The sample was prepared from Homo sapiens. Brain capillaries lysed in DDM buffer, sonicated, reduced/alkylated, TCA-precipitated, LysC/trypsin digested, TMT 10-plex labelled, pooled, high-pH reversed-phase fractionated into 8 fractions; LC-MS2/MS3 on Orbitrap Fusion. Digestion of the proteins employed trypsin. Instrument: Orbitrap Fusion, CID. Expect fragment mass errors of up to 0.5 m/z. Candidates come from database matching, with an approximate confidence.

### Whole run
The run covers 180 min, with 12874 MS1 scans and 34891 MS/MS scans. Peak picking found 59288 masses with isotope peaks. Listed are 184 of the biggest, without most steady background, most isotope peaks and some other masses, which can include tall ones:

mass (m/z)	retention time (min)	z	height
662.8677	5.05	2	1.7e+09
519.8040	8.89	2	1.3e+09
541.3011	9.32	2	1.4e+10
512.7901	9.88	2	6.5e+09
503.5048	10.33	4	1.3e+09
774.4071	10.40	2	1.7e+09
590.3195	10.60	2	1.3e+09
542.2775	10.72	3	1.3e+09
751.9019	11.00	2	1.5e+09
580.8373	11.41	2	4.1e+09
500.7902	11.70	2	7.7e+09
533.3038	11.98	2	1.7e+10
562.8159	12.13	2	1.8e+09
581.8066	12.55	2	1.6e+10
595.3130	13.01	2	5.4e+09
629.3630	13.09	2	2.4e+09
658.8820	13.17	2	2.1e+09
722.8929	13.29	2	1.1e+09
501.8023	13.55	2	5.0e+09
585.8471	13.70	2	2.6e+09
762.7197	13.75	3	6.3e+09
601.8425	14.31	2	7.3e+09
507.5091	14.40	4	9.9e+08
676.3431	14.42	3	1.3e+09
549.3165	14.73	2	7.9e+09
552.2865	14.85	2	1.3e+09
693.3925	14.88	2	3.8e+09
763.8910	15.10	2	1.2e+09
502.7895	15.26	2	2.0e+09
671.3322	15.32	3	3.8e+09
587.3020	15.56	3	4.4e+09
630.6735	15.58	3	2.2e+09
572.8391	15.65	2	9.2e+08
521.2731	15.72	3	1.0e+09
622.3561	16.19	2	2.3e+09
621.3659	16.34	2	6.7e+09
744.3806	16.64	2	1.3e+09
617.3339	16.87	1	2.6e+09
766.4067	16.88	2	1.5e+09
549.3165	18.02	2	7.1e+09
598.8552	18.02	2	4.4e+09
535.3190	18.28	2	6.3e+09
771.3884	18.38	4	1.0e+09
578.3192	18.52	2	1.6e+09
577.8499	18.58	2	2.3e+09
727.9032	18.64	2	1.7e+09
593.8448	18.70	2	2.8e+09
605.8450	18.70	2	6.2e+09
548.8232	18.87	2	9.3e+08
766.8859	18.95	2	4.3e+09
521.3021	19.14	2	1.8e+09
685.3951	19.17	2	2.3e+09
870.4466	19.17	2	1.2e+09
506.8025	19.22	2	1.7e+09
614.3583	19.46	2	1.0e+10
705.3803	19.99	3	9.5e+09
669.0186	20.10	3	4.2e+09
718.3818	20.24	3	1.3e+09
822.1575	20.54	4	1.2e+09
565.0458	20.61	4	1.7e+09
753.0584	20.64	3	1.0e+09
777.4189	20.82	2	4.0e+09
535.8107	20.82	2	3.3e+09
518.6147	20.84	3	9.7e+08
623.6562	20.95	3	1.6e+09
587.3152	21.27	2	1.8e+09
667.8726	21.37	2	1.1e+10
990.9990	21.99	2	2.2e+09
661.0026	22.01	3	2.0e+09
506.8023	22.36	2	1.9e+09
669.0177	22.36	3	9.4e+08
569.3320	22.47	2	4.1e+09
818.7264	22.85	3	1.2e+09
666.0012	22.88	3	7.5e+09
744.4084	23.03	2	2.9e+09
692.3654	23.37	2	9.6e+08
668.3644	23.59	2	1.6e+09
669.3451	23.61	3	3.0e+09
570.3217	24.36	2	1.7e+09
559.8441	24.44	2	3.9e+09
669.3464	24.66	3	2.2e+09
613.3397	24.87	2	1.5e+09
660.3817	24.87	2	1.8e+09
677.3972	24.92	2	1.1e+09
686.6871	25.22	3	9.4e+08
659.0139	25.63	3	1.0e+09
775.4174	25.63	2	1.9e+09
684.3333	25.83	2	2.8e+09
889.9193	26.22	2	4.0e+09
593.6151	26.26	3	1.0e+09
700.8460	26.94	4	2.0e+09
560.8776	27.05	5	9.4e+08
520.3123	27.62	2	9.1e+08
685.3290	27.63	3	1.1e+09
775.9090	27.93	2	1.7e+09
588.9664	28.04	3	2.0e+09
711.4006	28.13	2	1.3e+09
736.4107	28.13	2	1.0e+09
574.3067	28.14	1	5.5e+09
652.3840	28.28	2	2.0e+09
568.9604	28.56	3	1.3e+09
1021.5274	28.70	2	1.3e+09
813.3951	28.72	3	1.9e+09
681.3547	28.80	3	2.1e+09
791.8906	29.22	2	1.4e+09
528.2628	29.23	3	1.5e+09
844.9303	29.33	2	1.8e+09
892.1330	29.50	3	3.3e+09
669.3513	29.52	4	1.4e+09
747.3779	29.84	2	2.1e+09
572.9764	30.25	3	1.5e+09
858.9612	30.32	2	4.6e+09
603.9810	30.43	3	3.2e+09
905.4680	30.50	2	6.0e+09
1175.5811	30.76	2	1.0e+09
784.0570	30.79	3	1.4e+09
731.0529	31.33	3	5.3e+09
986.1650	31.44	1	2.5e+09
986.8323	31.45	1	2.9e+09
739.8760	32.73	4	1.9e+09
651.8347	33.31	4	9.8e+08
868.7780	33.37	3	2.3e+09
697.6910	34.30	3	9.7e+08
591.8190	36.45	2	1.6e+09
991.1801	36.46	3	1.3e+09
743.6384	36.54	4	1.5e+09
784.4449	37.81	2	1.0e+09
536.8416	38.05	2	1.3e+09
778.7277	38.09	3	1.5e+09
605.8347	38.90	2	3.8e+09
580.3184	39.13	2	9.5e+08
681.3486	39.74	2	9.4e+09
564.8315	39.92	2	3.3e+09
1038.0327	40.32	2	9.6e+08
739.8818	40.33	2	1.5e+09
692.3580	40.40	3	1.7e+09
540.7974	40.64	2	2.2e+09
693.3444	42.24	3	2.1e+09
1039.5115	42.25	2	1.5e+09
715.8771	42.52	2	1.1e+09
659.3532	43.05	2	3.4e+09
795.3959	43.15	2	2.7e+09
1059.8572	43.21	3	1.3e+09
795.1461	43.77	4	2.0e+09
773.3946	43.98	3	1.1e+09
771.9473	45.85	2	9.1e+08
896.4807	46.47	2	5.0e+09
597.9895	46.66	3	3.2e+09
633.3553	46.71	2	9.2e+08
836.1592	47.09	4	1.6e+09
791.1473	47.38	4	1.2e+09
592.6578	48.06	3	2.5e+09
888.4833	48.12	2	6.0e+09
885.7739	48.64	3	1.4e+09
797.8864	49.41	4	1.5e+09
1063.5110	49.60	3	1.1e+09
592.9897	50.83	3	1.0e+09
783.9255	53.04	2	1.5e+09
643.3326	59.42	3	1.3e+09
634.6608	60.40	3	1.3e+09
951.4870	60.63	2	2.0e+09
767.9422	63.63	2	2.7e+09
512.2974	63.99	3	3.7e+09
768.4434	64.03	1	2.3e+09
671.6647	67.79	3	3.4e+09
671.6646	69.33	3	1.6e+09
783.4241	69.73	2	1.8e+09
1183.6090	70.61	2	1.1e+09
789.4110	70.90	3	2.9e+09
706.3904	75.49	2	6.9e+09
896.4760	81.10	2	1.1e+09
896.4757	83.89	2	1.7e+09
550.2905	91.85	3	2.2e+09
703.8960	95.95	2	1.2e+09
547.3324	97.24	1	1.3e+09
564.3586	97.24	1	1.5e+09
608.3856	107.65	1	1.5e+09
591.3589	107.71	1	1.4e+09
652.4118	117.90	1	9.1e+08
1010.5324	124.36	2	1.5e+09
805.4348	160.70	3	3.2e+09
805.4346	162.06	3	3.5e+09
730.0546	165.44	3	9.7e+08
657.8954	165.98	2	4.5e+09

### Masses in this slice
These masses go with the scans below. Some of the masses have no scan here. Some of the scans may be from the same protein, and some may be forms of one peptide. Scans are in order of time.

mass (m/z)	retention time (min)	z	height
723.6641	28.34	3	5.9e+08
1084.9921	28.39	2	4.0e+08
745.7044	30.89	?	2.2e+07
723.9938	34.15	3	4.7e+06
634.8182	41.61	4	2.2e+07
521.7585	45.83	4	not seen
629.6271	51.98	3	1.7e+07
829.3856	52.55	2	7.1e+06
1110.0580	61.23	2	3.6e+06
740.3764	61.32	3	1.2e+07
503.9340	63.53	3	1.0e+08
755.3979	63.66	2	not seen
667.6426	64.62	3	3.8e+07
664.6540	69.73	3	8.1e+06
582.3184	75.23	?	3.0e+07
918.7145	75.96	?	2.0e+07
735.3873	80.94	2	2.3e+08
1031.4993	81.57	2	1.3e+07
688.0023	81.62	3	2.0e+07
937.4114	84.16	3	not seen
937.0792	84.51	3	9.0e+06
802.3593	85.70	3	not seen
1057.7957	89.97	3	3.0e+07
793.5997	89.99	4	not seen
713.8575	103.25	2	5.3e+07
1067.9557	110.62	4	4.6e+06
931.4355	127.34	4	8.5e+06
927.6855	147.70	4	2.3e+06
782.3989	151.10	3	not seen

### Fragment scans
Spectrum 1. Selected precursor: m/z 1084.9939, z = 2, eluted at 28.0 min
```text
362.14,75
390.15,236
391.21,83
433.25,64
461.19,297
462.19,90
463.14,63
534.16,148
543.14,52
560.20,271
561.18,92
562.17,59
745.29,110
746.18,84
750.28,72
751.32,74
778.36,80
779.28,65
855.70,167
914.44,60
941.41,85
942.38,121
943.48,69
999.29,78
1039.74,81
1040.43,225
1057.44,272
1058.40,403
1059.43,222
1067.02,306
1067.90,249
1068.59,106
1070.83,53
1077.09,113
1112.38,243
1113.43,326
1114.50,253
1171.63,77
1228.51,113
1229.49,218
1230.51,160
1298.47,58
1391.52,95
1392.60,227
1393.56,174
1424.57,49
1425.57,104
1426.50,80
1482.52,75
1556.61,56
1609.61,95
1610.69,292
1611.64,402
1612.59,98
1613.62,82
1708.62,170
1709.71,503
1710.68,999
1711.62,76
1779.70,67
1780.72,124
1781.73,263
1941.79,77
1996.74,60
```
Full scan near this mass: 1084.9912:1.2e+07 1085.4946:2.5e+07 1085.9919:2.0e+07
Top candidate: (+229.16)-C(+57.02)APGYYGNPSQGQPC(+57.02)QR
Certainty: 99%
Other contenders: nothing close
From: Basement membrane-specific heparan sulfate proteoglycan core protein (HSPG2, P98160)
Peak assignments:
ion	m/z
y14	1611.64
b2	461.19
y9	1057.44
y4	560.20
b8	1112.38
b1	390.15
y9-NH3	1040.43
y15	1708.62
y8-H2O	942.38
y11	1228.51
y6	745.29
y14 13C	1612.59
y12	1391.52
b13	1609.61
y4 13C	561.18
b2 13C	462.19
b6	941.41
b1 13C	391.21
b5	778.36
y10	1171.63
a1	362.14
a5	750.28
y8-H2O 13C	943.48
y16	1779.70
a2	433.25
y3	463.14
y4-NH3	543.14
b11	1424.57

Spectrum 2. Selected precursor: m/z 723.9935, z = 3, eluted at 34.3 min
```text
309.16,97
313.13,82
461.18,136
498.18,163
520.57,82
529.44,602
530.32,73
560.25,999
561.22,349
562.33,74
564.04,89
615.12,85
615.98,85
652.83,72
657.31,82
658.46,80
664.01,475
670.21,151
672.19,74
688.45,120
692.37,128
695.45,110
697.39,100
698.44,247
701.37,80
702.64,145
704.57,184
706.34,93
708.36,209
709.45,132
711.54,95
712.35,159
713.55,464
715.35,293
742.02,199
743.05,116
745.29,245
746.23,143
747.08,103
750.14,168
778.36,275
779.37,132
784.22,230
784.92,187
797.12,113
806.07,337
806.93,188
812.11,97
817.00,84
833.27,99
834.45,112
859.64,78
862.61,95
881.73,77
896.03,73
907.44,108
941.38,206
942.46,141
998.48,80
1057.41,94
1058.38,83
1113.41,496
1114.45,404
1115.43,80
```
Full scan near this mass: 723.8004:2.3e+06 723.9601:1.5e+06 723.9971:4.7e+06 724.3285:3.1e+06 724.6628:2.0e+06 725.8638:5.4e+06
Relative to scan 1, this peptide measures about 0.99 Da heavier. Recurring here: that scan's b2, b6, y4, y6 and y9.
Top candidate: (+229.16)-C(+57.02)APGYYGN(+0.98)PSQGQPC(+57.02)QR
Certainty: 95%
Other contenders: nothing close
From: Basement membrane-specific heparan sulfate proteoglycan core protein (HSPG2, P98160)
Peak assignments:
ion	m/z
y4	560.25
y9++	529.44
b8	1113.41
b11++	713.55
b8 13C	1114.45
y4 13C	561.22
b13++	806.07
b5 or y13++	778.36
y6	745.29
b6	941.38
b12++	742.02
y6 13C	746.23
b6 13C	942.46
b2	461.18
y9	1057.41

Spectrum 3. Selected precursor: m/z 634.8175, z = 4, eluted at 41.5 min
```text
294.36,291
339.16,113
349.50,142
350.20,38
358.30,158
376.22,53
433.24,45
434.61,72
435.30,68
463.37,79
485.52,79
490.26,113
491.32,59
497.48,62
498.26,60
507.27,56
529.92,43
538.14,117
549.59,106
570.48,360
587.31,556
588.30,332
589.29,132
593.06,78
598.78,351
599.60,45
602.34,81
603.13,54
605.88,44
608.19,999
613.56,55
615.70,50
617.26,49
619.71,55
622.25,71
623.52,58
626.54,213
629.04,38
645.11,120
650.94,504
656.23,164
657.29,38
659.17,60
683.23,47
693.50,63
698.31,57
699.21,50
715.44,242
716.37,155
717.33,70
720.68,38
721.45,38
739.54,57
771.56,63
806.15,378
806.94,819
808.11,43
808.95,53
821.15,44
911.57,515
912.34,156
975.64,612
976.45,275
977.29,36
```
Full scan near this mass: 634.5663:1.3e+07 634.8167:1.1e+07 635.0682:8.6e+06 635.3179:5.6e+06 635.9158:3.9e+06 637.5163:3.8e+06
Top candidate: (+229.16)-RC(+57.02)ESC(+57.02)APGYEGN(+0.98)PIQPGGK(+229.16)
Certainty: 55%
Other contenders: (+229.16)-R(+0.98)C(+57.02)ESC(+57.02)APGYEGNPIQPGGK(+229.16) (prob. 15%); (+229.16)-RC(+57.02)ESC(+57.02)APGYEGNPIQPGGK(+229.16) with an M+1 precursor (prob. 15%)
From: Basement membrane-specific heparan sulfate proteoglycan core protein (HSPG2, P98160), if the peptide is right
Peak assignments under the best match:
ion	m/z
b15++	975.64
y4	587.31
b14++	911.57
b12++	806.15
y4++	294.36
y5	715.44
b9++	656.23
y3	490.26
y9++	549.59
y1	376.22
y2	433.24

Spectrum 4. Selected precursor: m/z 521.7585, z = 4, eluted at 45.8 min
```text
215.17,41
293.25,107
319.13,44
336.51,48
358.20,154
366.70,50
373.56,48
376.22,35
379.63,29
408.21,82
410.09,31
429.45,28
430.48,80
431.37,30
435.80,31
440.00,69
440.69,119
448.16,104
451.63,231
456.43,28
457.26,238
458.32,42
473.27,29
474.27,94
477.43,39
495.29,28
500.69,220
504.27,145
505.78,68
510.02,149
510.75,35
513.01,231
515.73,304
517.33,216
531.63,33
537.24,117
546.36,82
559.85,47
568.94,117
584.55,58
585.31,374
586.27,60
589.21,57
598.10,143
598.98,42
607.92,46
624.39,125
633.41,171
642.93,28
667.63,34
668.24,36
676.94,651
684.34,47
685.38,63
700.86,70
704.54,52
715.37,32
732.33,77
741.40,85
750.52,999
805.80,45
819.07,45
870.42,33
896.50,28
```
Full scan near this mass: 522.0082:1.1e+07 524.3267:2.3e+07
Top candidate: (+229.16)-QVQFSEEHWVHESGR
Certainty: 99%
Other contenders: nothing close
From: Basement membrane-specific heparan sulfate proteoglycan core protein (HSPG2, P98160)
Peak assignments:
ion	m/z
b10++ or y12++	750.52
y11++	676.94
b3 or y5	585.31
b2	457.26
y11+++	451.63
y12+++	500.69
precursor-H2O++++	517.33
y10++	633.41
b1	358.20
y8++	504.27
y10-H2O++	624.39
y9++	568.94
y5++ or b3++	293.25
y4	448.16
b10-H2O++ or y12-H2O++	741.40
b11+++	546.36
b4	732.33
b9++	700.86
y6	684.34
b8++	607.92
b11++	819.07
y3	319.13
b2 13C	458.32
y7	870.42
b4-NH3	715.37
y7++	435.80

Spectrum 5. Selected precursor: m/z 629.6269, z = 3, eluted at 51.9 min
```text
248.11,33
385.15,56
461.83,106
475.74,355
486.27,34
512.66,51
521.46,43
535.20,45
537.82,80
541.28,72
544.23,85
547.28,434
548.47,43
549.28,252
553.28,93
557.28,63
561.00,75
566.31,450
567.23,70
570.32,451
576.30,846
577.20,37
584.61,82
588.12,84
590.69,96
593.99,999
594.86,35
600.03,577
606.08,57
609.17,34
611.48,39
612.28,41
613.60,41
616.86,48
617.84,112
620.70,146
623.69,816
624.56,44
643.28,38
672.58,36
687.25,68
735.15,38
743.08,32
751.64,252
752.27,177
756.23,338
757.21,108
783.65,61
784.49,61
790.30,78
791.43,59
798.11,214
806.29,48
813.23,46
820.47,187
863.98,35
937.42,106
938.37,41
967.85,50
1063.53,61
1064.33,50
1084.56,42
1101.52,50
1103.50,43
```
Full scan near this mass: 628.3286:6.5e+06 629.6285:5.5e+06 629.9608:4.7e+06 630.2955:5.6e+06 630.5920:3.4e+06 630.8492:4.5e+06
Top candidate: (+229.16)-GPC(+57.02)PDGHFYLEHSAA
Certainty: 99%
Other contenders: nothing close
From: Basement membrane-specific heparan sulfate proteoglycan core protein (HSPG2, P98160)
Peak assignments:
ion	m/z
b13+++	576.30
b14+++	600.03
y10++	566.31
b12+++	547.28
b7++	475.74
b5	756.23
b11++	751.64
b8++	549.28
b12++	820.47
b5 13C	757.21
y8	937.42
b3	544.23
y9++	537.82
y7	790.30
b10++	687.25
y4	385.15
b6	813.23
y8 13C	938.37
b13++	863.98
y6-H2O	609.17
y3	248.11

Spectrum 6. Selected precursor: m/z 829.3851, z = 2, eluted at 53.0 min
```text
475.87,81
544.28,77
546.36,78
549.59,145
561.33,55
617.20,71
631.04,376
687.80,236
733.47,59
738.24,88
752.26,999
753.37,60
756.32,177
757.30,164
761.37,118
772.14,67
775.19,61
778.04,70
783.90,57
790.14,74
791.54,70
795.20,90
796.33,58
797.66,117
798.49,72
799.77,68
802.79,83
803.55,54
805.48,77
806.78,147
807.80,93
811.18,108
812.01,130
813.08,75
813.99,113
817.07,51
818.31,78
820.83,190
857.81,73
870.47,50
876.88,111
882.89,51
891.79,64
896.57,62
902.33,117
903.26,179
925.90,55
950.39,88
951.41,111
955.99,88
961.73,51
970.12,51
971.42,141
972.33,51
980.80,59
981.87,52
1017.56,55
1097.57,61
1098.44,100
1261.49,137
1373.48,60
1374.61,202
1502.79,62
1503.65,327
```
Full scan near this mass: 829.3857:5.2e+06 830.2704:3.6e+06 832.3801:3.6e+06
Against scan 5, this peptide measures about 229.10 Da lighter. Recurring here: scan 5's b3, b5 and b7++. Shifted by that mass: scan 5's y7 to 561.33 (y4 here).
Top candidate: (+229.16)-GPC(+57.02)PDGHFYLEH
Certainty: 99%
Other contenders: nothing close
From: Basement membrane-specific heparan sulfate proteoglycan core protein (HSPG2, P98160)
Peak assignments:
ion	m/z
b11++	752.26
b9++	631.04
b5	756.32
y7	902.33
b5-H2O	738.24
b7	950.39
b7++	475.87
b3	544.28
b11	1502.79
b8	1097.57
b10	1373.48
y8	1017.56
y4	561.33

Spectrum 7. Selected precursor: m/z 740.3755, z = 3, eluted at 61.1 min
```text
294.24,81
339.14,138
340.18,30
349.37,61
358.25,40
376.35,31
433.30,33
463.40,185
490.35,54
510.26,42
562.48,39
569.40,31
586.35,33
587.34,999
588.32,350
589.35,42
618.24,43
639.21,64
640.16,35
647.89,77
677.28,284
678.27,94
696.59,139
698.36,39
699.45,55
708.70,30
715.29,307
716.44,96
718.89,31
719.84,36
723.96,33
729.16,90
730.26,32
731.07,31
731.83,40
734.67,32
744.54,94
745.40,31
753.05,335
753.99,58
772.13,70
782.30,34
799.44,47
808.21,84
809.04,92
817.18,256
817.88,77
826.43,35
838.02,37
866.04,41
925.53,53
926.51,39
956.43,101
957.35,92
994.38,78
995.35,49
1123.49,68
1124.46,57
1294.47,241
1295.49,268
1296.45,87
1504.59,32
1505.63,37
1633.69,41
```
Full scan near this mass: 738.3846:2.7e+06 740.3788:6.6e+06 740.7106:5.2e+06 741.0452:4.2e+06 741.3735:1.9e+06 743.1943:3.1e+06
Top candidate: (+229.16)-ESC(+57.02)APGYEGNPIQPGGK(+229.16)
Certainty: 99%
Other contenders: nothing close
From: Basement membrane-specific heparan sulfate proteoglycan core protein (HSPG2, P98160)
Peak assignments:
ion	m/z
y4	587.34
y4 13C	588.32
b12++	753.05
y5	715.29
b4	677.28
b13++	817.18
b10	1294.47
y7++	463.40
b11++	696.59
b4++	339.14
y5 13C	716.44
b4 13C	678.27
b13-H2O++ or b13-NH3++	808.21
y4++	294.24
b7	994.38
b10++	647.89
y13++	772.13
b8	1123.49
b8 13C	1124.46
y3	490.35
y7	925.53
b7 13C	995.35
y5-NH3	698.36
y7 13C	926.51
b12 13C	1505.63
y2	433.30
b12	1504.59
y1	376.35

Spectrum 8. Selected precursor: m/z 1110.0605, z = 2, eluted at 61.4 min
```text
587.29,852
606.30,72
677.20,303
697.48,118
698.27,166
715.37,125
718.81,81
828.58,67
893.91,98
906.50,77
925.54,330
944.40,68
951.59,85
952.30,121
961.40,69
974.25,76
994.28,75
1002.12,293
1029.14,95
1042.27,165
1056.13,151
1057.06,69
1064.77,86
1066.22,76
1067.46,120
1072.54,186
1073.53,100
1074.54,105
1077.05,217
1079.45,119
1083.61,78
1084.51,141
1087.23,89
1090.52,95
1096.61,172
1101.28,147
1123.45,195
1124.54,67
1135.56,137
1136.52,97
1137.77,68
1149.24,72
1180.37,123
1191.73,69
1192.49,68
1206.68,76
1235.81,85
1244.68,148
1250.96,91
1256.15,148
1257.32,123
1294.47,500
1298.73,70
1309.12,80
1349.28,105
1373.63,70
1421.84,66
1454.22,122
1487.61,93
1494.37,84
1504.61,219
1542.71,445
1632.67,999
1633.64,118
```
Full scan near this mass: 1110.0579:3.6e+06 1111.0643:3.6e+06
Same neutral mass as scan 7, in a different charge state and at about the same time. Shared peaks include scan 7's b4, b7, b8, b10, b12, y4, y5 and y7.
Top candidate: (+229.16)-ESC(+57.02)APGYEGNPIQPGGK(+229.16)
Certainty: 99%
Other contenders: nothing close
From: Basement membrane-specific heparan sulfate proteoglycan core protein (HSPG2, P98160)
Peak assignments:
ion	m/z
b13	1632.67
y4	587.29
b10	1294.47
y13	1542.71
y7	925.54
b4	677.20
b12	1504.61
b8	1123.45
y9	1096.61
y5-NH3	698.27
precursor-H2O++	1101.28
y5	715.37
b9	1180.37
b13 13C	1633.64
b12-NH3	1487.61
b7	994.28
b3	606.30
b11-H2O	1373.63
b8 13C	1124.54
y6	828.58

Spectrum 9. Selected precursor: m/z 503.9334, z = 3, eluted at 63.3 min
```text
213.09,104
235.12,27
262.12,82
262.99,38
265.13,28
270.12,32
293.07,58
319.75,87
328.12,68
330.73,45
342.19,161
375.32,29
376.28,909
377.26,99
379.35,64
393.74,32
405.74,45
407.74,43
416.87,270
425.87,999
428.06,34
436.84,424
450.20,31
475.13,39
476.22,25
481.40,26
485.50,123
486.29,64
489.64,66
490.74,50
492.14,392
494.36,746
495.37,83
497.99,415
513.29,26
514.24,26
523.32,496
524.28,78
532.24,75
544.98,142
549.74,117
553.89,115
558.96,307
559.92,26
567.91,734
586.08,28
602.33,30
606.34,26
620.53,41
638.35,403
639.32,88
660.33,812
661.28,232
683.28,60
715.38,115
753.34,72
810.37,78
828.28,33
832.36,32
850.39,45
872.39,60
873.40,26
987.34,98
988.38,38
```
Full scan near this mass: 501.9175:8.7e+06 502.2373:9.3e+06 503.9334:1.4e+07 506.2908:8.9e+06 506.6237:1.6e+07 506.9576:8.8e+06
Top candidate: LRFDQPDDFK(+229.16)
Certainty: 99%
Other contenders: nothing close
From: Basement membrane-specific heparan sulfate proteoglycan core protein (HSPG2, P98160)
Peak assignments:
ion	m/z
y5++	425.87
y1	376.28
b5	660.33
b8++	494.36
b9++	567.91
y2	523.32
b7++	436.84
precursor-H2O+++	497.99
y3	638.35
b9-H2O++	558.96
y5-H2O++	416.87
b5 13C	661.28
b8-H2O++	485.50
y1 13C	377.26
b8	987.34
y3 13C	639.32
y3++	319.75
y2++	262.12
y2 13C	524.28
b4	532.24
y4	753.34
y6++	489.64
b6++	379.35
b7	872.39
y5	850.39
b5++	330.73
b8 13C	988.38
b2	270.12
b7 13C	873.40
b4-H2O	514.24

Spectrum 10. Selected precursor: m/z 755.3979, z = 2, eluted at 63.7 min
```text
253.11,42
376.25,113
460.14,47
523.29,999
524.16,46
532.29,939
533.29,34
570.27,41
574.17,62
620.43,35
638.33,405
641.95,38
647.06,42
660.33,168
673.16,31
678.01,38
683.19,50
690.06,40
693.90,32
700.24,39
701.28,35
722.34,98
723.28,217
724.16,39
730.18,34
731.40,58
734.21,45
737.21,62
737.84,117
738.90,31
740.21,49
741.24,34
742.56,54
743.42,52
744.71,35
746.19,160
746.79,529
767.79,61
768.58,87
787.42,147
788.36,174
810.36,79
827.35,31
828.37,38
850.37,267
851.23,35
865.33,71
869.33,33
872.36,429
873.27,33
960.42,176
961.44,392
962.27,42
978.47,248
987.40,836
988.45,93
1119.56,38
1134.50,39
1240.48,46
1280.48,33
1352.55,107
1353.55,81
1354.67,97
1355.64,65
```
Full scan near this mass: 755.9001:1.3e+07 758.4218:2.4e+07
Same neutral mass as scan 9, at another charge and at about the same time. Shared peaks include that scan's b4, b5, b7, b8, y1, y2, y3 and y5.
Top candidate: LRFDQPDDFK(+229.16)
Certainty: 99%
Other contenders: nothing close
From: Basement membrane-specific heparan sulfate proteoglycan core protein (HSPG2, P98160)
Peak assignments:
ion	m/z
y2	523.29
b4	532.29
b8	987.40
precursor-H2O++	746.79
b7	872.36
y3	638.33
y6-NH3	961.44
y5	850.37
y6	978.47
y6-H2O	960.42
b5	660.33
y1	376.25
b8 13C	988.45
y8	1240.48
y2 13C	524.16
b2-NH3	253.11
y6-NH3 13C	962.27
b9	1134.50
y5 13C	851.23
b4 13C	533.29
b7 13C	873.27

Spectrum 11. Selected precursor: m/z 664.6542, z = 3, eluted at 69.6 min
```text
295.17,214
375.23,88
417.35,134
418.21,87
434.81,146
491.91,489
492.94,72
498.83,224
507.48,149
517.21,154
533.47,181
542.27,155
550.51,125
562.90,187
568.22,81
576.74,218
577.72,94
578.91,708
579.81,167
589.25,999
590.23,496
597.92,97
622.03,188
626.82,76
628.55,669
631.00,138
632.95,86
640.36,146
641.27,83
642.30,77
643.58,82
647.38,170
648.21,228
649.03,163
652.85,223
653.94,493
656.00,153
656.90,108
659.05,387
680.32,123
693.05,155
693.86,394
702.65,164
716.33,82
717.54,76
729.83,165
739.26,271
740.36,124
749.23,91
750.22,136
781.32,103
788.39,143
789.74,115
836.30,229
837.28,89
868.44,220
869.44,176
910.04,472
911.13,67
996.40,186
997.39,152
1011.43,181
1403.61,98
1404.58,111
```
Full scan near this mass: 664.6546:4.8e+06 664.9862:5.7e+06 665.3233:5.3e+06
Top candidate: (+229.16)-PALEVEQC(+57.02)SC(+57.02)PPGYR
Certainty: 99%
Other contenders: nothing close
From: Basement membrane-specific heparan sulfate proteoglycan core protein (HSPG2, P98160)
Peak assignments:
ion	m/z
y5	589.25
b8++	578.91
y5 13C	590.23
y4	491.91
b5	739.26
y7	836.30
y8++ or b7++	498.83
b6	868.44
y5++	295.17
y9++	562.90
y8 or b7	996.40
b10++	702.65
b4	640.36
b5 13C	740.36
b10	1403.61
y6	749.23
y7 13C	837.28
y6++	375.23
y4 13C	492.94

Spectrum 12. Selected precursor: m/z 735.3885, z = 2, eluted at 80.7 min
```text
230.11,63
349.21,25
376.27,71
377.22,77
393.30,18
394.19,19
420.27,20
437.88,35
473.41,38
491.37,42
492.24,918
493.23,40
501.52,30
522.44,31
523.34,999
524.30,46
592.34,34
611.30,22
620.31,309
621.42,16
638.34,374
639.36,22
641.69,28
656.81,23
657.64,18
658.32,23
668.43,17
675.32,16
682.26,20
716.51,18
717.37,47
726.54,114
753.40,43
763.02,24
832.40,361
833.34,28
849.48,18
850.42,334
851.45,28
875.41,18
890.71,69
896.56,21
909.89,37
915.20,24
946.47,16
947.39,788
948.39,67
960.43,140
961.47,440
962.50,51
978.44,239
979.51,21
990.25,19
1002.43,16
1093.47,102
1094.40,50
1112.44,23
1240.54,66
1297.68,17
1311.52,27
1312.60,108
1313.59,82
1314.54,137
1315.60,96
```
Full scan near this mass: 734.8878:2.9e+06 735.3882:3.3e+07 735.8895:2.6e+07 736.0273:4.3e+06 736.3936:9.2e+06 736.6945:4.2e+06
Compared with scan 9, this peptide measures about 40.02 Da lighter. Recurring here: that scan's y1, y2, y3, y4 and y5. Shifted by that mass: that scan's b4 to 492.24 (b2 here), b5 to 620.31 (b3 here), b7 to 832.40 (b5 here), b8 to 947.39 (b6 here).
Top candidate: (+229.16)-FDQPDDFK(+229.16)
Certainty: 99%
Other contenders: nothing close
From: Basement membrane-specific heparan sulfate proteoglycan core protein (HSPG2, P98160)
Peak assignments:
ion	m/z
y2	523.34
b2	492.24
b6	947.39
y6-NH3	961.47
y3	638.34
b5	832.40
y5	850.42
b3	620.31
y6	978.44
y6-H2O	960.43
precursor-H2O++	726.54
y7	1093.47
b1	377.22
y1	376.27
b6 13C	948.39
y6-NH3 13C	962.50
b4	717.37
y2 13C	524.30
y4	753.40
b2 13C	493.23
a3	592.34
y5 13C	851.45
a1	349.21
y3 13C	639.36
y6 13C	979.51

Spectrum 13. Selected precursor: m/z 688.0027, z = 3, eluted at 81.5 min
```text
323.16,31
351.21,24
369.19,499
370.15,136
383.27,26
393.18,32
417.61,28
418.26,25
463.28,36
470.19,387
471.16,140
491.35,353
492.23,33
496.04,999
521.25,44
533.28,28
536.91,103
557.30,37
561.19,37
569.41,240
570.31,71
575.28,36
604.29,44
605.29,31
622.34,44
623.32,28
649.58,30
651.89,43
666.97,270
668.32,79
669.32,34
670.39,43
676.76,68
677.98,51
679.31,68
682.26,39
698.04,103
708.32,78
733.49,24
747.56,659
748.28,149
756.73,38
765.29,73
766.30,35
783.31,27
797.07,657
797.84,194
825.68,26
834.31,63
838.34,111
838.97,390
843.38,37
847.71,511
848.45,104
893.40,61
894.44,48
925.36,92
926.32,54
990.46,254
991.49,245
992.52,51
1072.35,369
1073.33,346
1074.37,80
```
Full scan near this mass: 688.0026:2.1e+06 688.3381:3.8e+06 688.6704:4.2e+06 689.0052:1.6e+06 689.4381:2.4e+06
Top candidate: (+229.16)-SDEFGC(+57.02)M(+15.99)PPQVVTPPR
Certainty: 99%
Other contenders: nothing close
From: Basement membrane-specific heparan sulfate proteoglycan core protein (HSPG2, P98160)
Peak assignments:
ion	m/z
y9++	496.04
b11++	747.56
b12++	797.07
b13++	847.71
y3	369.19
y4	470.19
b7	1072.35
y9	990.46
y10++ or y5	569.41
b5-NH3	748.28
y4 13C	471.16
y3 13C	370.15
b13-H2O++	838.34
b10++	698.04
b7++	536.91
b6	925.36
y6	668.32
b4	708.32
b5	765.29
y8	893.40
b6 13C	926.32
b3	561.19
b5 13C	766.30
y6 13C	669.32
a3	533.28

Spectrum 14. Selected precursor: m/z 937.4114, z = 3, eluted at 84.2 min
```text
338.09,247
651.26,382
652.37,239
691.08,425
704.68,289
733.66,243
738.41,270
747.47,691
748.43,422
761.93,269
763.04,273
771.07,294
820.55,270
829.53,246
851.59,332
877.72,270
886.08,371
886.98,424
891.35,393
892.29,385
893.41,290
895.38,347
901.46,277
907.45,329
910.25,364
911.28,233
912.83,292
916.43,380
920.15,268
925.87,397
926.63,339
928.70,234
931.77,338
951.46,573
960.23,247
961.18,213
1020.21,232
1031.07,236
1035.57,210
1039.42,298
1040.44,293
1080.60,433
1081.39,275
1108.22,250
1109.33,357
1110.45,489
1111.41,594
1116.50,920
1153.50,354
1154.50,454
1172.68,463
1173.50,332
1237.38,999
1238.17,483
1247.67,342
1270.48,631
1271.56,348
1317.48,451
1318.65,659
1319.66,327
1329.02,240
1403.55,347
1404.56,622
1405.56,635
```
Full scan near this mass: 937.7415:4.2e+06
Top candidate: (+229.16)-AC(+57.02)TEAEFAC(+57.02)HSYN(+0.98)EC(+57.02)VALEYR
Certainty: 85%
Other contenders: nothing close
From: Basement membrane-specific heparan sulfate proteoglycan core protein (HSPG2, P98160)
Peak assignments:
ion	m/z
b19++	1237.38
b11++	747.47
b20++	1318.65
y11 13C	1405.56
y11	1404.56
b18++	1172.68
y9	1154.50
y10	1317.48
b16++	1080.60
y14++	886.98
b6	891.35
y5	651.26
y7	910.25
b8	1109.33
y13++	851.59
y8	1039.42
y12++	771.07
b11-H2O++	738.41
y15++	960.23
y2	338.09
b15++	1031.07
y7 13C	911.28

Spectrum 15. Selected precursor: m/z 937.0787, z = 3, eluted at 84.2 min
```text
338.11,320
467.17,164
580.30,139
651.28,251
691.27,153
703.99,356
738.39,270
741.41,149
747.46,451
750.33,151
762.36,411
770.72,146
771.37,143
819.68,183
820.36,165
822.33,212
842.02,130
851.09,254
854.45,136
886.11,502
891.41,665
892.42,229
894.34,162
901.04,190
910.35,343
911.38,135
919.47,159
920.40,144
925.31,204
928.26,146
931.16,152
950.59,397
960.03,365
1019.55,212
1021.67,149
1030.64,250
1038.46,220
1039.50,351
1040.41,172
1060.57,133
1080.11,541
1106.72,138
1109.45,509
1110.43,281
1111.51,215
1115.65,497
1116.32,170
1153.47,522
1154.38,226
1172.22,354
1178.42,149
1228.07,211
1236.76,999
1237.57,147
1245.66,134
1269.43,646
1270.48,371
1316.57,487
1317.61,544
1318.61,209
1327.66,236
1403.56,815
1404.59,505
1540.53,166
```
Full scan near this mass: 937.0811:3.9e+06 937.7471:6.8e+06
Compared with scan 14, the neutral mass is about 1.00 Da lighter. Recurring here: scan 14's b18++, y2, y5, y7, y8, y12++, y13++ and y15++.
Top candidate: (+229.16)-AC(+57.02)TEAEFAC(+57.02)HSYNEC(+57.02)VALEYR
Certainty: 99%
Other contenders: nothing close
From: Basement membrane-specific heparan sulfate proteoglycan core protein (HSPG2, P98160)
Peak assignments:
ion	m/z
b19++	1236.76
y11	1403.56
b6	891.41
b9	1269.43
b16++	1080.11
y9	1153.47
b8	1109.45
y11 13C	1404.59
b13++ or y14++	886.11
b17++	1115.65
y10	1316.57
b11++	747.46
b5	762.36
b14++	950.59
b9 13C	1270.48
y15++	960.03
b10++	703.99
b18++	1172.22
y8	1039.50
y7	910.35
y2	338.11
b8 13C	1110.43
b11-H2O++	738.39
y13++	851.09
y5	651.28
b15++	1030.64
y9 13C	1154.38
b7	1038.46
y8 13C	1040.41
y12	1540.53
y3	467.17
b4	691.27
precursor-H2O+++	931.16
y6	750.33
y12++	770.72
y4	580.30
y7 13C	911.38
y13-H2O++	842.02

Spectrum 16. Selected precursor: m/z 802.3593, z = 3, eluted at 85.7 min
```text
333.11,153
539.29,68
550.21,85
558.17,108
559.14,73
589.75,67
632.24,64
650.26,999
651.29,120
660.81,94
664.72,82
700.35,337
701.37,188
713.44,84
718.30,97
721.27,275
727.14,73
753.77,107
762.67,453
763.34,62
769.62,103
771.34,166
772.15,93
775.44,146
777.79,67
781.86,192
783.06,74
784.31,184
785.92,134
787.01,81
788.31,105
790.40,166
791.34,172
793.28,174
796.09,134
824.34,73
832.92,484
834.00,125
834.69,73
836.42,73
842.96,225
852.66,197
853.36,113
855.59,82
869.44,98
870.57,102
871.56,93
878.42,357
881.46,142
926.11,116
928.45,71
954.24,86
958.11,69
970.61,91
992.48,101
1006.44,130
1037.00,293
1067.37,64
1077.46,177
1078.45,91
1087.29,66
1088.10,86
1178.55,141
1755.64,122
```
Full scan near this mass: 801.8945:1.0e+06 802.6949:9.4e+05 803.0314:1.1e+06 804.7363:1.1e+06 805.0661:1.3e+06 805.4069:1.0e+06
Top candidate: (+229.16)-FLDTDGQATC(+57.02)DAC(+57.02)APGYTGR
Certainty: 99%
Other contenders: nothing close
From: Basement membrane-specific heparan sulfate proteoglycan core protein (HSPG2, P98160)
Peak assignments:
ion	m/z
y6	650.26
b12++	762.67
b6 or b14++	878.42
y13++	700.35
b17++	1037.00
y7	721.27
b13++	842.96
y15-NH3++ or y15-H2O++	784.31
b8	1077.46
y15++ or a5	793.28
y3	333.11
y8	881.46
b9	1178.55
b7	1006.44
b14	1755.64
y6 13C	651.29
b12-H2O++	753.77
b14-H2O++	869.44
b11-H2O++	718.30
b10-H2O++	660.81
b8 13C	1078.45
y12++	664.72
b11++	727.14
b8++	539.29
b9++	589.75
b18++	1087.29
y6-H2O	632.24
y10	1067.37

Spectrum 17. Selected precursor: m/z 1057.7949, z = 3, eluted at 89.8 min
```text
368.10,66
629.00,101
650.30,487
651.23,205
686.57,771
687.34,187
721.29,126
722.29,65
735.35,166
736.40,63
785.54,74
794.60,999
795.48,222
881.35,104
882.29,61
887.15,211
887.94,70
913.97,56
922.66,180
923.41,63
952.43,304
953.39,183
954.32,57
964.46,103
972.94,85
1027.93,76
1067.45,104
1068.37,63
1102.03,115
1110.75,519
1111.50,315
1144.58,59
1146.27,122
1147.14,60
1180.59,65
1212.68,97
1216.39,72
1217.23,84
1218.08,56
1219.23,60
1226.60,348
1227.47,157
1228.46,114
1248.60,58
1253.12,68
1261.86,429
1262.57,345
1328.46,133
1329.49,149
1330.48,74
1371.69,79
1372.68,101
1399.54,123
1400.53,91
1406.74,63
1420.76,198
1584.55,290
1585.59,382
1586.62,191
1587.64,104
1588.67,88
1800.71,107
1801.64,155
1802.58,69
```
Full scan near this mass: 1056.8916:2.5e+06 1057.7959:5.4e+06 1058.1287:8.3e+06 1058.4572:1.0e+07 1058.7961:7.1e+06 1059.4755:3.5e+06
Relative to scan 16, the neutral mass is about 766.31 Da heavier. Shared peaks include scan 16's y6, y7, y8 and y10. Moved by the same mass, divided by the ion's charge: that scan's b8++ to 922.66 (b14++ here), b9++ to 972.94 (b15++ here), b11++ to 1110.75 (b17++ here), b12++ to 1146.27 (b18++ here).
Top candidate: (+229.16)-RFSDTC(+57.02)FLDTDGQATC(+57.02)DAC(+57.02)APGYTGR
Certainty: 99%
Other contenders: nothing close
From: Basement membrane-specific heparan sulfate proteoglycan core protein (HSPG2, P98160)
Peak assignments:
ion	m/z
b11++	794.60
b9++	686.57
b17++	1110.75
y6	650.30
b20++	1261.86
y9	952.43
y15	1584.55
b13++	887.15
y6 13C	651.23
y9 13C	953.39
b14++	922.66
b4	735.35
y11	1227.47
b22-H2O++	1329.49
y12	1328.46
y7	721.29
y13	1399.54
b18++	1146.27
y11 13C	1228.46
y17	1800.71
y8	881.35
y10	1067.45
b8++	629.00
y13 13C	1400.53
b15++	972.94
b19-H2O++	1217.23
b9	1371.69
b4++	368.10
y7 13C	722.29
y10 13C	1068.37
b4 13C	736.40
y8 13C	882.29
y22++	1219.23

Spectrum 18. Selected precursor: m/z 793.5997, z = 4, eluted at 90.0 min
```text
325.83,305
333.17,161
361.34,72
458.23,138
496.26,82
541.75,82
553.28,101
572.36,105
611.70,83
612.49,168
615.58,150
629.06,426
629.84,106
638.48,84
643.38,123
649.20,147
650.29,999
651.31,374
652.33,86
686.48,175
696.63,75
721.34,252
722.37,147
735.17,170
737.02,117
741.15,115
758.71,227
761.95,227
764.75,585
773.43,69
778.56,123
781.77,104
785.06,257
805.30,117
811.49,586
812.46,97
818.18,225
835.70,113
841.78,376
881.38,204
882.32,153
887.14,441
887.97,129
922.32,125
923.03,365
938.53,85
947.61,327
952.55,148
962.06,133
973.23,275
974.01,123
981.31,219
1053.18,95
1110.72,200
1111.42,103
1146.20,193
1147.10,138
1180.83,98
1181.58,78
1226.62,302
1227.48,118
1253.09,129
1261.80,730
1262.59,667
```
Same neutral mass as scan 17, at another charge and at about the same time. Shared peaks include that scan's b15++, b17++, b18++, b20++, y6, y7, y8 and y9.
Top candidate: (+229.16)-RFSDTC(+57.02)FLDTDGQATC(+57.02)DAC(+57.02)APGYTGR
Certainty: 99%
Other contenders: nothing close
From: Basement membrane-specific heparan sulfate proteoglycan core protein (HSPG2, P98160)
Peak assignments:
ion	m/z
y6	650.29
b20++	1261.80
y14++	764.75
b13++	887.14
b8++	629.06
y6 13C	651.31
y6++	325.83
b15++	973.23
y7	721.34
y8	881.38
b17++	1110.72
b18++	1146.20
b9++	686.48
y3	333.17
y9	952.55
y7 13C	722.37
b14++	922.32
b10++	737.02
b7++	572.36
y5	553.28
b16++	1053.18
y4	496.26
y7++	361.34

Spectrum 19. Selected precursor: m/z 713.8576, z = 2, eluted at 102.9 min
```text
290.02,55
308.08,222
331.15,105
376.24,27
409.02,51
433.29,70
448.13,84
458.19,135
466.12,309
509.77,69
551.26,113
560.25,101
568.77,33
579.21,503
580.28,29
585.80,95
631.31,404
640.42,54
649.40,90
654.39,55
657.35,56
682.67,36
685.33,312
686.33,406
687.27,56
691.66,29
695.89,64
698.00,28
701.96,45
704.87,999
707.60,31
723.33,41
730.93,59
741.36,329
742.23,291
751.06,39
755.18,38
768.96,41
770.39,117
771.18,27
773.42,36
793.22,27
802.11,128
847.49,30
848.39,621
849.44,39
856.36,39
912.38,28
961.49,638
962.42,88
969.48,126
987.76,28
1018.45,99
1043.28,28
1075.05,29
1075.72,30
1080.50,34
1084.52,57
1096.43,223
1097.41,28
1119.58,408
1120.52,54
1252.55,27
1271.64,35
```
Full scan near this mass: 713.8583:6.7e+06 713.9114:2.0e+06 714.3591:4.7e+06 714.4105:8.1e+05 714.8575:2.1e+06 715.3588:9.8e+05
Top candidate: (+229.16)-TPSGLYLGTC(+57.02)E
Certainty: 99%
Other contenders: nothing close
From: Basement membrane-specific heparan sulfate proteoglycan core protein (HSPG2, P98160)
Peak assignments:
ion	m/z
precursor-H2O++	704.87
b7	961.49
b6	848.39
y5	579.21
b9	1119.58
b5	685.33
y4	466.12
y6	742.23
y10	1096.43
y2	308.08
b1	331.15
b8	1018.45
b7 13C	962.42
y4-H2O	448.13
a5	657.35
y2-H2O	290.02
b9 13C	1120.52
y3	409.02
b6 13C	849.44
y5 13C	580.28
y8	912.38
y10 13C	1097.41

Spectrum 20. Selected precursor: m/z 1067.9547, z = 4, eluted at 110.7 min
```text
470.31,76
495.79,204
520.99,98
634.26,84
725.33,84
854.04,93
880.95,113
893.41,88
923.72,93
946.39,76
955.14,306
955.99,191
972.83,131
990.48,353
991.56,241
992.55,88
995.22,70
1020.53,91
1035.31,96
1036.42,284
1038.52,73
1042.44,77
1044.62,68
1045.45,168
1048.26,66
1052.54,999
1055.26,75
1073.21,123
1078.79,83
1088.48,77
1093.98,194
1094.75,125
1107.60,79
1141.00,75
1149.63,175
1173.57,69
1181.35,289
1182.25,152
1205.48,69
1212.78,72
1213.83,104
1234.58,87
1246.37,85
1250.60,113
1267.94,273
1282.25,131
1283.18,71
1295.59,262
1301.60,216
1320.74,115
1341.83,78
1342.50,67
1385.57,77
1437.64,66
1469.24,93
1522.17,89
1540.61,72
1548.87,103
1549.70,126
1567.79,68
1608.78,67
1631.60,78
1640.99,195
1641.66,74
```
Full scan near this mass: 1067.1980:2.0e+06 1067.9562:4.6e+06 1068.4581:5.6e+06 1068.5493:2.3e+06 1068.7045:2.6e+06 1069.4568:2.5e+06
Relative to scan 13, this peptide measures about 2206.80 Da heavier. Recurring here: scan 13's y4, y8, y9 and y9++.
Top candidate: (+229.16)-MC(+57.02)IPASFHC(+57.02)DEESDC(+57.02)PDRSDEFGC(+57.02)M(+15.99)PPQVVTPPR
Certainty: 75%
Other contenders: (+229.16)-MC(+57.02)IPASFHC(+57.02)DEESDC(+57.02)P(+15.99)DRSDEFGC(+57.02)MPPQVVTPPR (prob. 20%)
From: Basement membrane-specific heparan sulfate proteoglycan core protein (HSPG2, P98160)
Peak assignments under the best match:
ion	m/z
y18++	1052.54
y9	990.48
b14++	955.14
y20++	1181.35
b7	1036.42
y9 13C	991.56
y9++	495.79
b25+++	1093.98
y22++	1282.25
a11	1549.70
y26++	1548.87
b15++	1035.31
b21+++	923.72
b12++	854.04
y8	893.41
b3	634.26
y27+++	1078.79
y4	470.31
b17++	1141.00
y31+++	1212.78
y17++	995.22
b8	1173.57

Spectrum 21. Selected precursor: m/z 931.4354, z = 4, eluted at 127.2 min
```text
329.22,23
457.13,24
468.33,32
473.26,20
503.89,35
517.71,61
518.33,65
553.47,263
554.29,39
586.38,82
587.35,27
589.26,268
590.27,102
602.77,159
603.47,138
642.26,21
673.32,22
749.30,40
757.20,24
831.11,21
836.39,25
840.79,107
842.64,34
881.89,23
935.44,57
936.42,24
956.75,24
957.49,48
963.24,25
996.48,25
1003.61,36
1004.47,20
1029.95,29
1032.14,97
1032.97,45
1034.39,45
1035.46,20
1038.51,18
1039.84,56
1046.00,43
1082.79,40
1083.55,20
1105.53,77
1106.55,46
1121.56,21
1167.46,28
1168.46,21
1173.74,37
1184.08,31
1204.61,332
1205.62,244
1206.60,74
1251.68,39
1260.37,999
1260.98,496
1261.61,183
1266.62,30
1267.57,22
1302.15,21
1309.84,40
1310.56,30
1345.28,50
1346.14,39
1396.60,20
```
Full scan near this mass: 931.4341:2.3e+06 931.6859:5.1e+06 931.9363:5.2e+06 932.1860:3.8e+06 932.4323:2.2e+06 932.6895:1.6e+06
Against scan 11, this peptide measures about 1730.77 Da heavier. Shared peaks include scan 11's y5, y6 and y7.
Top candidate: (+229.16)-VSGISM(+15.99)DVAVPEETGQDPALEVEQC(+57.02)SC(+57.02)PPGYR
Certainty: 99%
Other contenders: nothing close
From: Basement membrane-specific heparan sulfate proteoglycan core protein (HSPG2, P98160)
Peak assignments:
ion	m/z
y22++	1260.37
b10	1204.61
y5	589.26
b9++	553.47
b10 13C	1205.62
b10++	602.77
y5 13C	590.27
y18++	1032.14
b4	586.38
b9	1105.53
b7	935.44
y24++	1345.28
b9 13C	1106.55
y6	749.30
y17++	1003.61
b4 13C	587.35
y8	996.48
y7	836.39
b7 13C	936.42
b1	329.22
y15++	881.89
b5	673.32
b20++	1121.56
b3	473.26

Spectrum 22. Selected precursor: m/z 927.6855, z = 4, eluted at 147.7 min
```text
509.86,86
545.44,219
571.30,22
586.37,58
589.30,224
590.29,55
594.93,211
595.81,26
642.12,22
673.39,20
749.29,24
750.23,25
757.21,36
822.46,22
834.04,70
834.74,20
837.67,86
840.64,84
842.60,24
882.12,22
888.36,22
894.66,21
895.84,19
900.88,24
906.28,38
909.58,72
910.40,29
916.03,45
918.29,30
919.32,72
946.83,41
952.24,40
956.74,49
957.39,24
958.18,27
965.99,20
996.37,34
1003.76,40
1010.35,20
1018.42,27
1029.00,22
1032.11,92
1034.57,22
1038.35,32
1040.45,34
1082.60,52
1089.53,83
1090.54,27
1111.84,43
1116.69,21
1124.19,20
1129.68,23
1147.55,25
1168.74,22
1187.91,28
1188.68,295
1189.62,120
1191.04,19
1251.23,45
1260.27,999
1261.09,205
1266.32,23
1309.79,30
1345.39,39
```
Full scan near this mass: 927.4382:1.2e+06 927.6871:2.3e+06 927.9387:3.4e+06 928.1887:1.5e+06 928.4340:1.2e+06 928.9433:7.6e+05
Top candidate: (+229.16)-VSGISMDVAVPEETGQDPALEVEQC(+57.02)SC(+57.02)PPGYR with an M+1 precursor
Certainty: 75%
Other contenders: (+229.16)-VSGISMDVAVPEETGQ(+0.98)DPALEVEQC(+57.02)SC(+57.02)PPGYR (prob. 10%)
From: Basement membrane-specific heparan sulfate proteoglycan core protein (HSPG2, P98160)
Peak assignments under the best match:
ion	m/z
y22++	1260.27
b10	1188.68
y5	589.30
b9++	545.44
b10++	594.93
b10 13C	1189.62
y18++	1032.11
b8++	509.86
b9	1089.53
b4	586.37
y5 13C	590.29
y19++	1082.60
y8	996.37
b9 13C	1090.54
y6	749.29
y5-H2O	571.30
b5	673.39

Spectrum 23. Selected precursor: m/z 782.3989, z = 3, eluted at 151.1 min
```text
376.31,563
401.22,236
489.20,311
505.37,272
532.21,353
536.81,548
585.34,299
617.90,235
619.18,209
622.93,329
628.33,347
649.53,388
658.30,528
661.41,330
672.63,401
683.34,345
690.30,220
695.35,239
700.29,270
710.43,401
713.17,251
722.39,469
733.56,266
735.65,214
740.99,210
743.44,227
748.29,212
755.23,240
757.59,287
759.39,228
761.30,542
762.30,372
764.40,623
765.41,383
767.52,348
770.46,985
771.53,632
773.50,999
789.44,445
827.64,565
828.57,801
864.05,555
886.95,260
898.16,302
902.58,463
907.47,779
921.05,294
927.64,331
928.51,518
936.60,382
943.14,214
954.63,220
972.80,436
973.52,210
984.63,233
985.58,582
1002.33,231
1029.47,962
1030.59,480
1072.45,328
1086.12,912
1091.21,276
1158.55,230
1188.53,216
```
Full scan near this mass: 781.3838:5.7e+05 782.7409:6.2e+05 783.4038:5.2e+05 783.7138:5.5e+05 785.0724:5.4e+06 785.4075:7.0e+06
Top candidate: (+229.16)-LDVGSEGNADGAQIQEMLLR
Certainty: 90%
Other contenders: nothing close
From: Basement membrane-specific heparan sulfate proteoglycan core protein (HSPG2, P98160)
Peak assignments:
ion	m/z
b18++	1029.47
b19++	1086.12
b16++	907.47
b12++	658.30
b13++	722.39
y7	902.58
y6	789.44
y4	532.21
y5	661.41
b11++	622.93
b9	1072.45
b10-H2O++	585.34
y3	401.22
y19++	1002.33
y10	1158.55

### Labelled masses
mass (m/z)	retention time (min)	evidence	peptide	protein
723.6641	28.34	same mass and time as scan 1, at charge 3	(+229.16)-C(+57.02)APGYYGNPSQGQPC(+57.02)QR	HSPG2
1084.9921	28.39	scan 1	(+229.16)-C(+57.02)APGYYGNPSQGQPC(+57.02)QR	HSPG2
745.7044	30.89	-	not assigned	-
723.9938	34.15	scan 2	(+229.16)-C(+57.02)APGYYGN(+0.98)PSQGQPC(+57.02)QR	HSPG2
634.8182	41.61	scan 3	(+229.16)-RC(+57.02)ESC(+57.02)APGYEGN(+0.98)PIQPGGK(+229.16) (uncertain)	HSPG2, if the peptide is right
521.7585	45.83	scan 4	(+229.16)-QVQFSEEHWVHESGR	HSPG2
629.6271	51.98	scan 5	(+229.16)-GPC(+57.02)PDGHFYLEHSAA	HSPG2
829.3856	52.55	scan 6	(+229.16)-GPC(+57.02)PDGHFYLEH	HSPG2
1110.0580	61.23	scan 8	(+229.16)-ESC(+57.02)APGYEGNPIQPGGK(+229.16)	HSPG2
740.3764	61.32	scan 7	(+229.16)-ESC(+57.02)APGYEGNPIQPGGK(+229.16)	HSPG2
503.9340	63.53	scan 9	LRFDQPDDFK(+229.16)	HSPG2
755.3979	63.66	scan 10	LRFDQPDDFK(+229.16)	HSPG2
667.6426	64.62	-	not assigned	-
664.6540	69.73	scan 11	(+229.16)-PALEVEQC(+57.02)SC(+57.02)PPGYR	HSPG2
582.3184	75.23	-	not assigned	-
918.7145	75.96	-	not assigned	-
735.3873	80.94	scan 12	(+229.16)-FDQPDDFK(+229.16)	HSPG2
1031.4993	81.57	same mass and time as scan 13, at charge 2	(+229.16)-SDEFGC(+57.02)M(+15.99)PPQVVTPPR	HSPG2
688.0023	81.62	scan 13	(+229.16)-SDEFGC(+57.02)M(+15.99)PPQVVTPPR	HSPG2
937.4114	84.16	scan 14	(+229.16)-AC(+57.02)TEAEFAC(+57.02)HSYN(+0.98)EC(+57.02)VALEYR	HSPG2
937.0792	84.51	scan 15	(+229.16)-AC(+57.02)TEAEFAC(+57.02)HSYNEC(+57.02)VALEYR	HSPG2
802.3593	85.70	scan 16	(+229.16)-FLDTDGQATC(+57.02)DAC(+57.02)APGYTGR	HSPG2
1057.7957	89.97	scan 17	(+229.16)-RFSDTC(+57.02)FLDTDGQATC(+57.02)DAC(+57.02)APGYTGR	HSPG2
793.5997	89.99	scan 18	(+229.16)-RFSDTC(+57.02)FLDTDGQATC(+57.02)DAC(+57.02)APGYTGR	HSPG2
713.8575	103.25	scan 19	(+229.16)-TPSGLYLGTC(+57.02)E	HSPG2
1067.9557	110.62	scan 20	(+229.16)-MC(+57.02)IPASFHC(+57.02)DEESDC(+57.02)PDRSDEFGC(+57.02)M(+15.99)PPQVVTPPR (site uncertain)	HSPG2
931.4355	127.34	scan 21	(+229.16)-VSGISM(+15.99)DVAVPEETGQDPALEVEQC(+57.02)SC(+57.02)PPGYR	HSPG2
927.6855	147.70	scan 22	(+229.16)-VSGISMDVAVPEETGQDPALEVEQC(+57.02)SC(+57.02)PPGYR with an M+1 precursor (uncertain)	HSPG2
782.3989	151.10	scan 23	(+229.16)-LDVGSEGNADGAQIQEMLLR	HSPG2

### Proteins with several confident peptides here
- Scans 1, 2, 4, 5, 6, 7, 8, 9, 10, 11, 12, 13, 14, 15, 16, 17, 18, 19, 20, 21, 22 and 23: 16 peptides of Basement membrane-specific heparan sulfate proteoglycan core protein (HSPG2, P98160). These scans cover residues 148-167, 198-218, 380-413, 503-517, 542-551, 661-675, 824-849, 852-868, 1102-1133, 1147-1157 and 1249-1265 of its 4391 residues. Scan 3 may belong here too.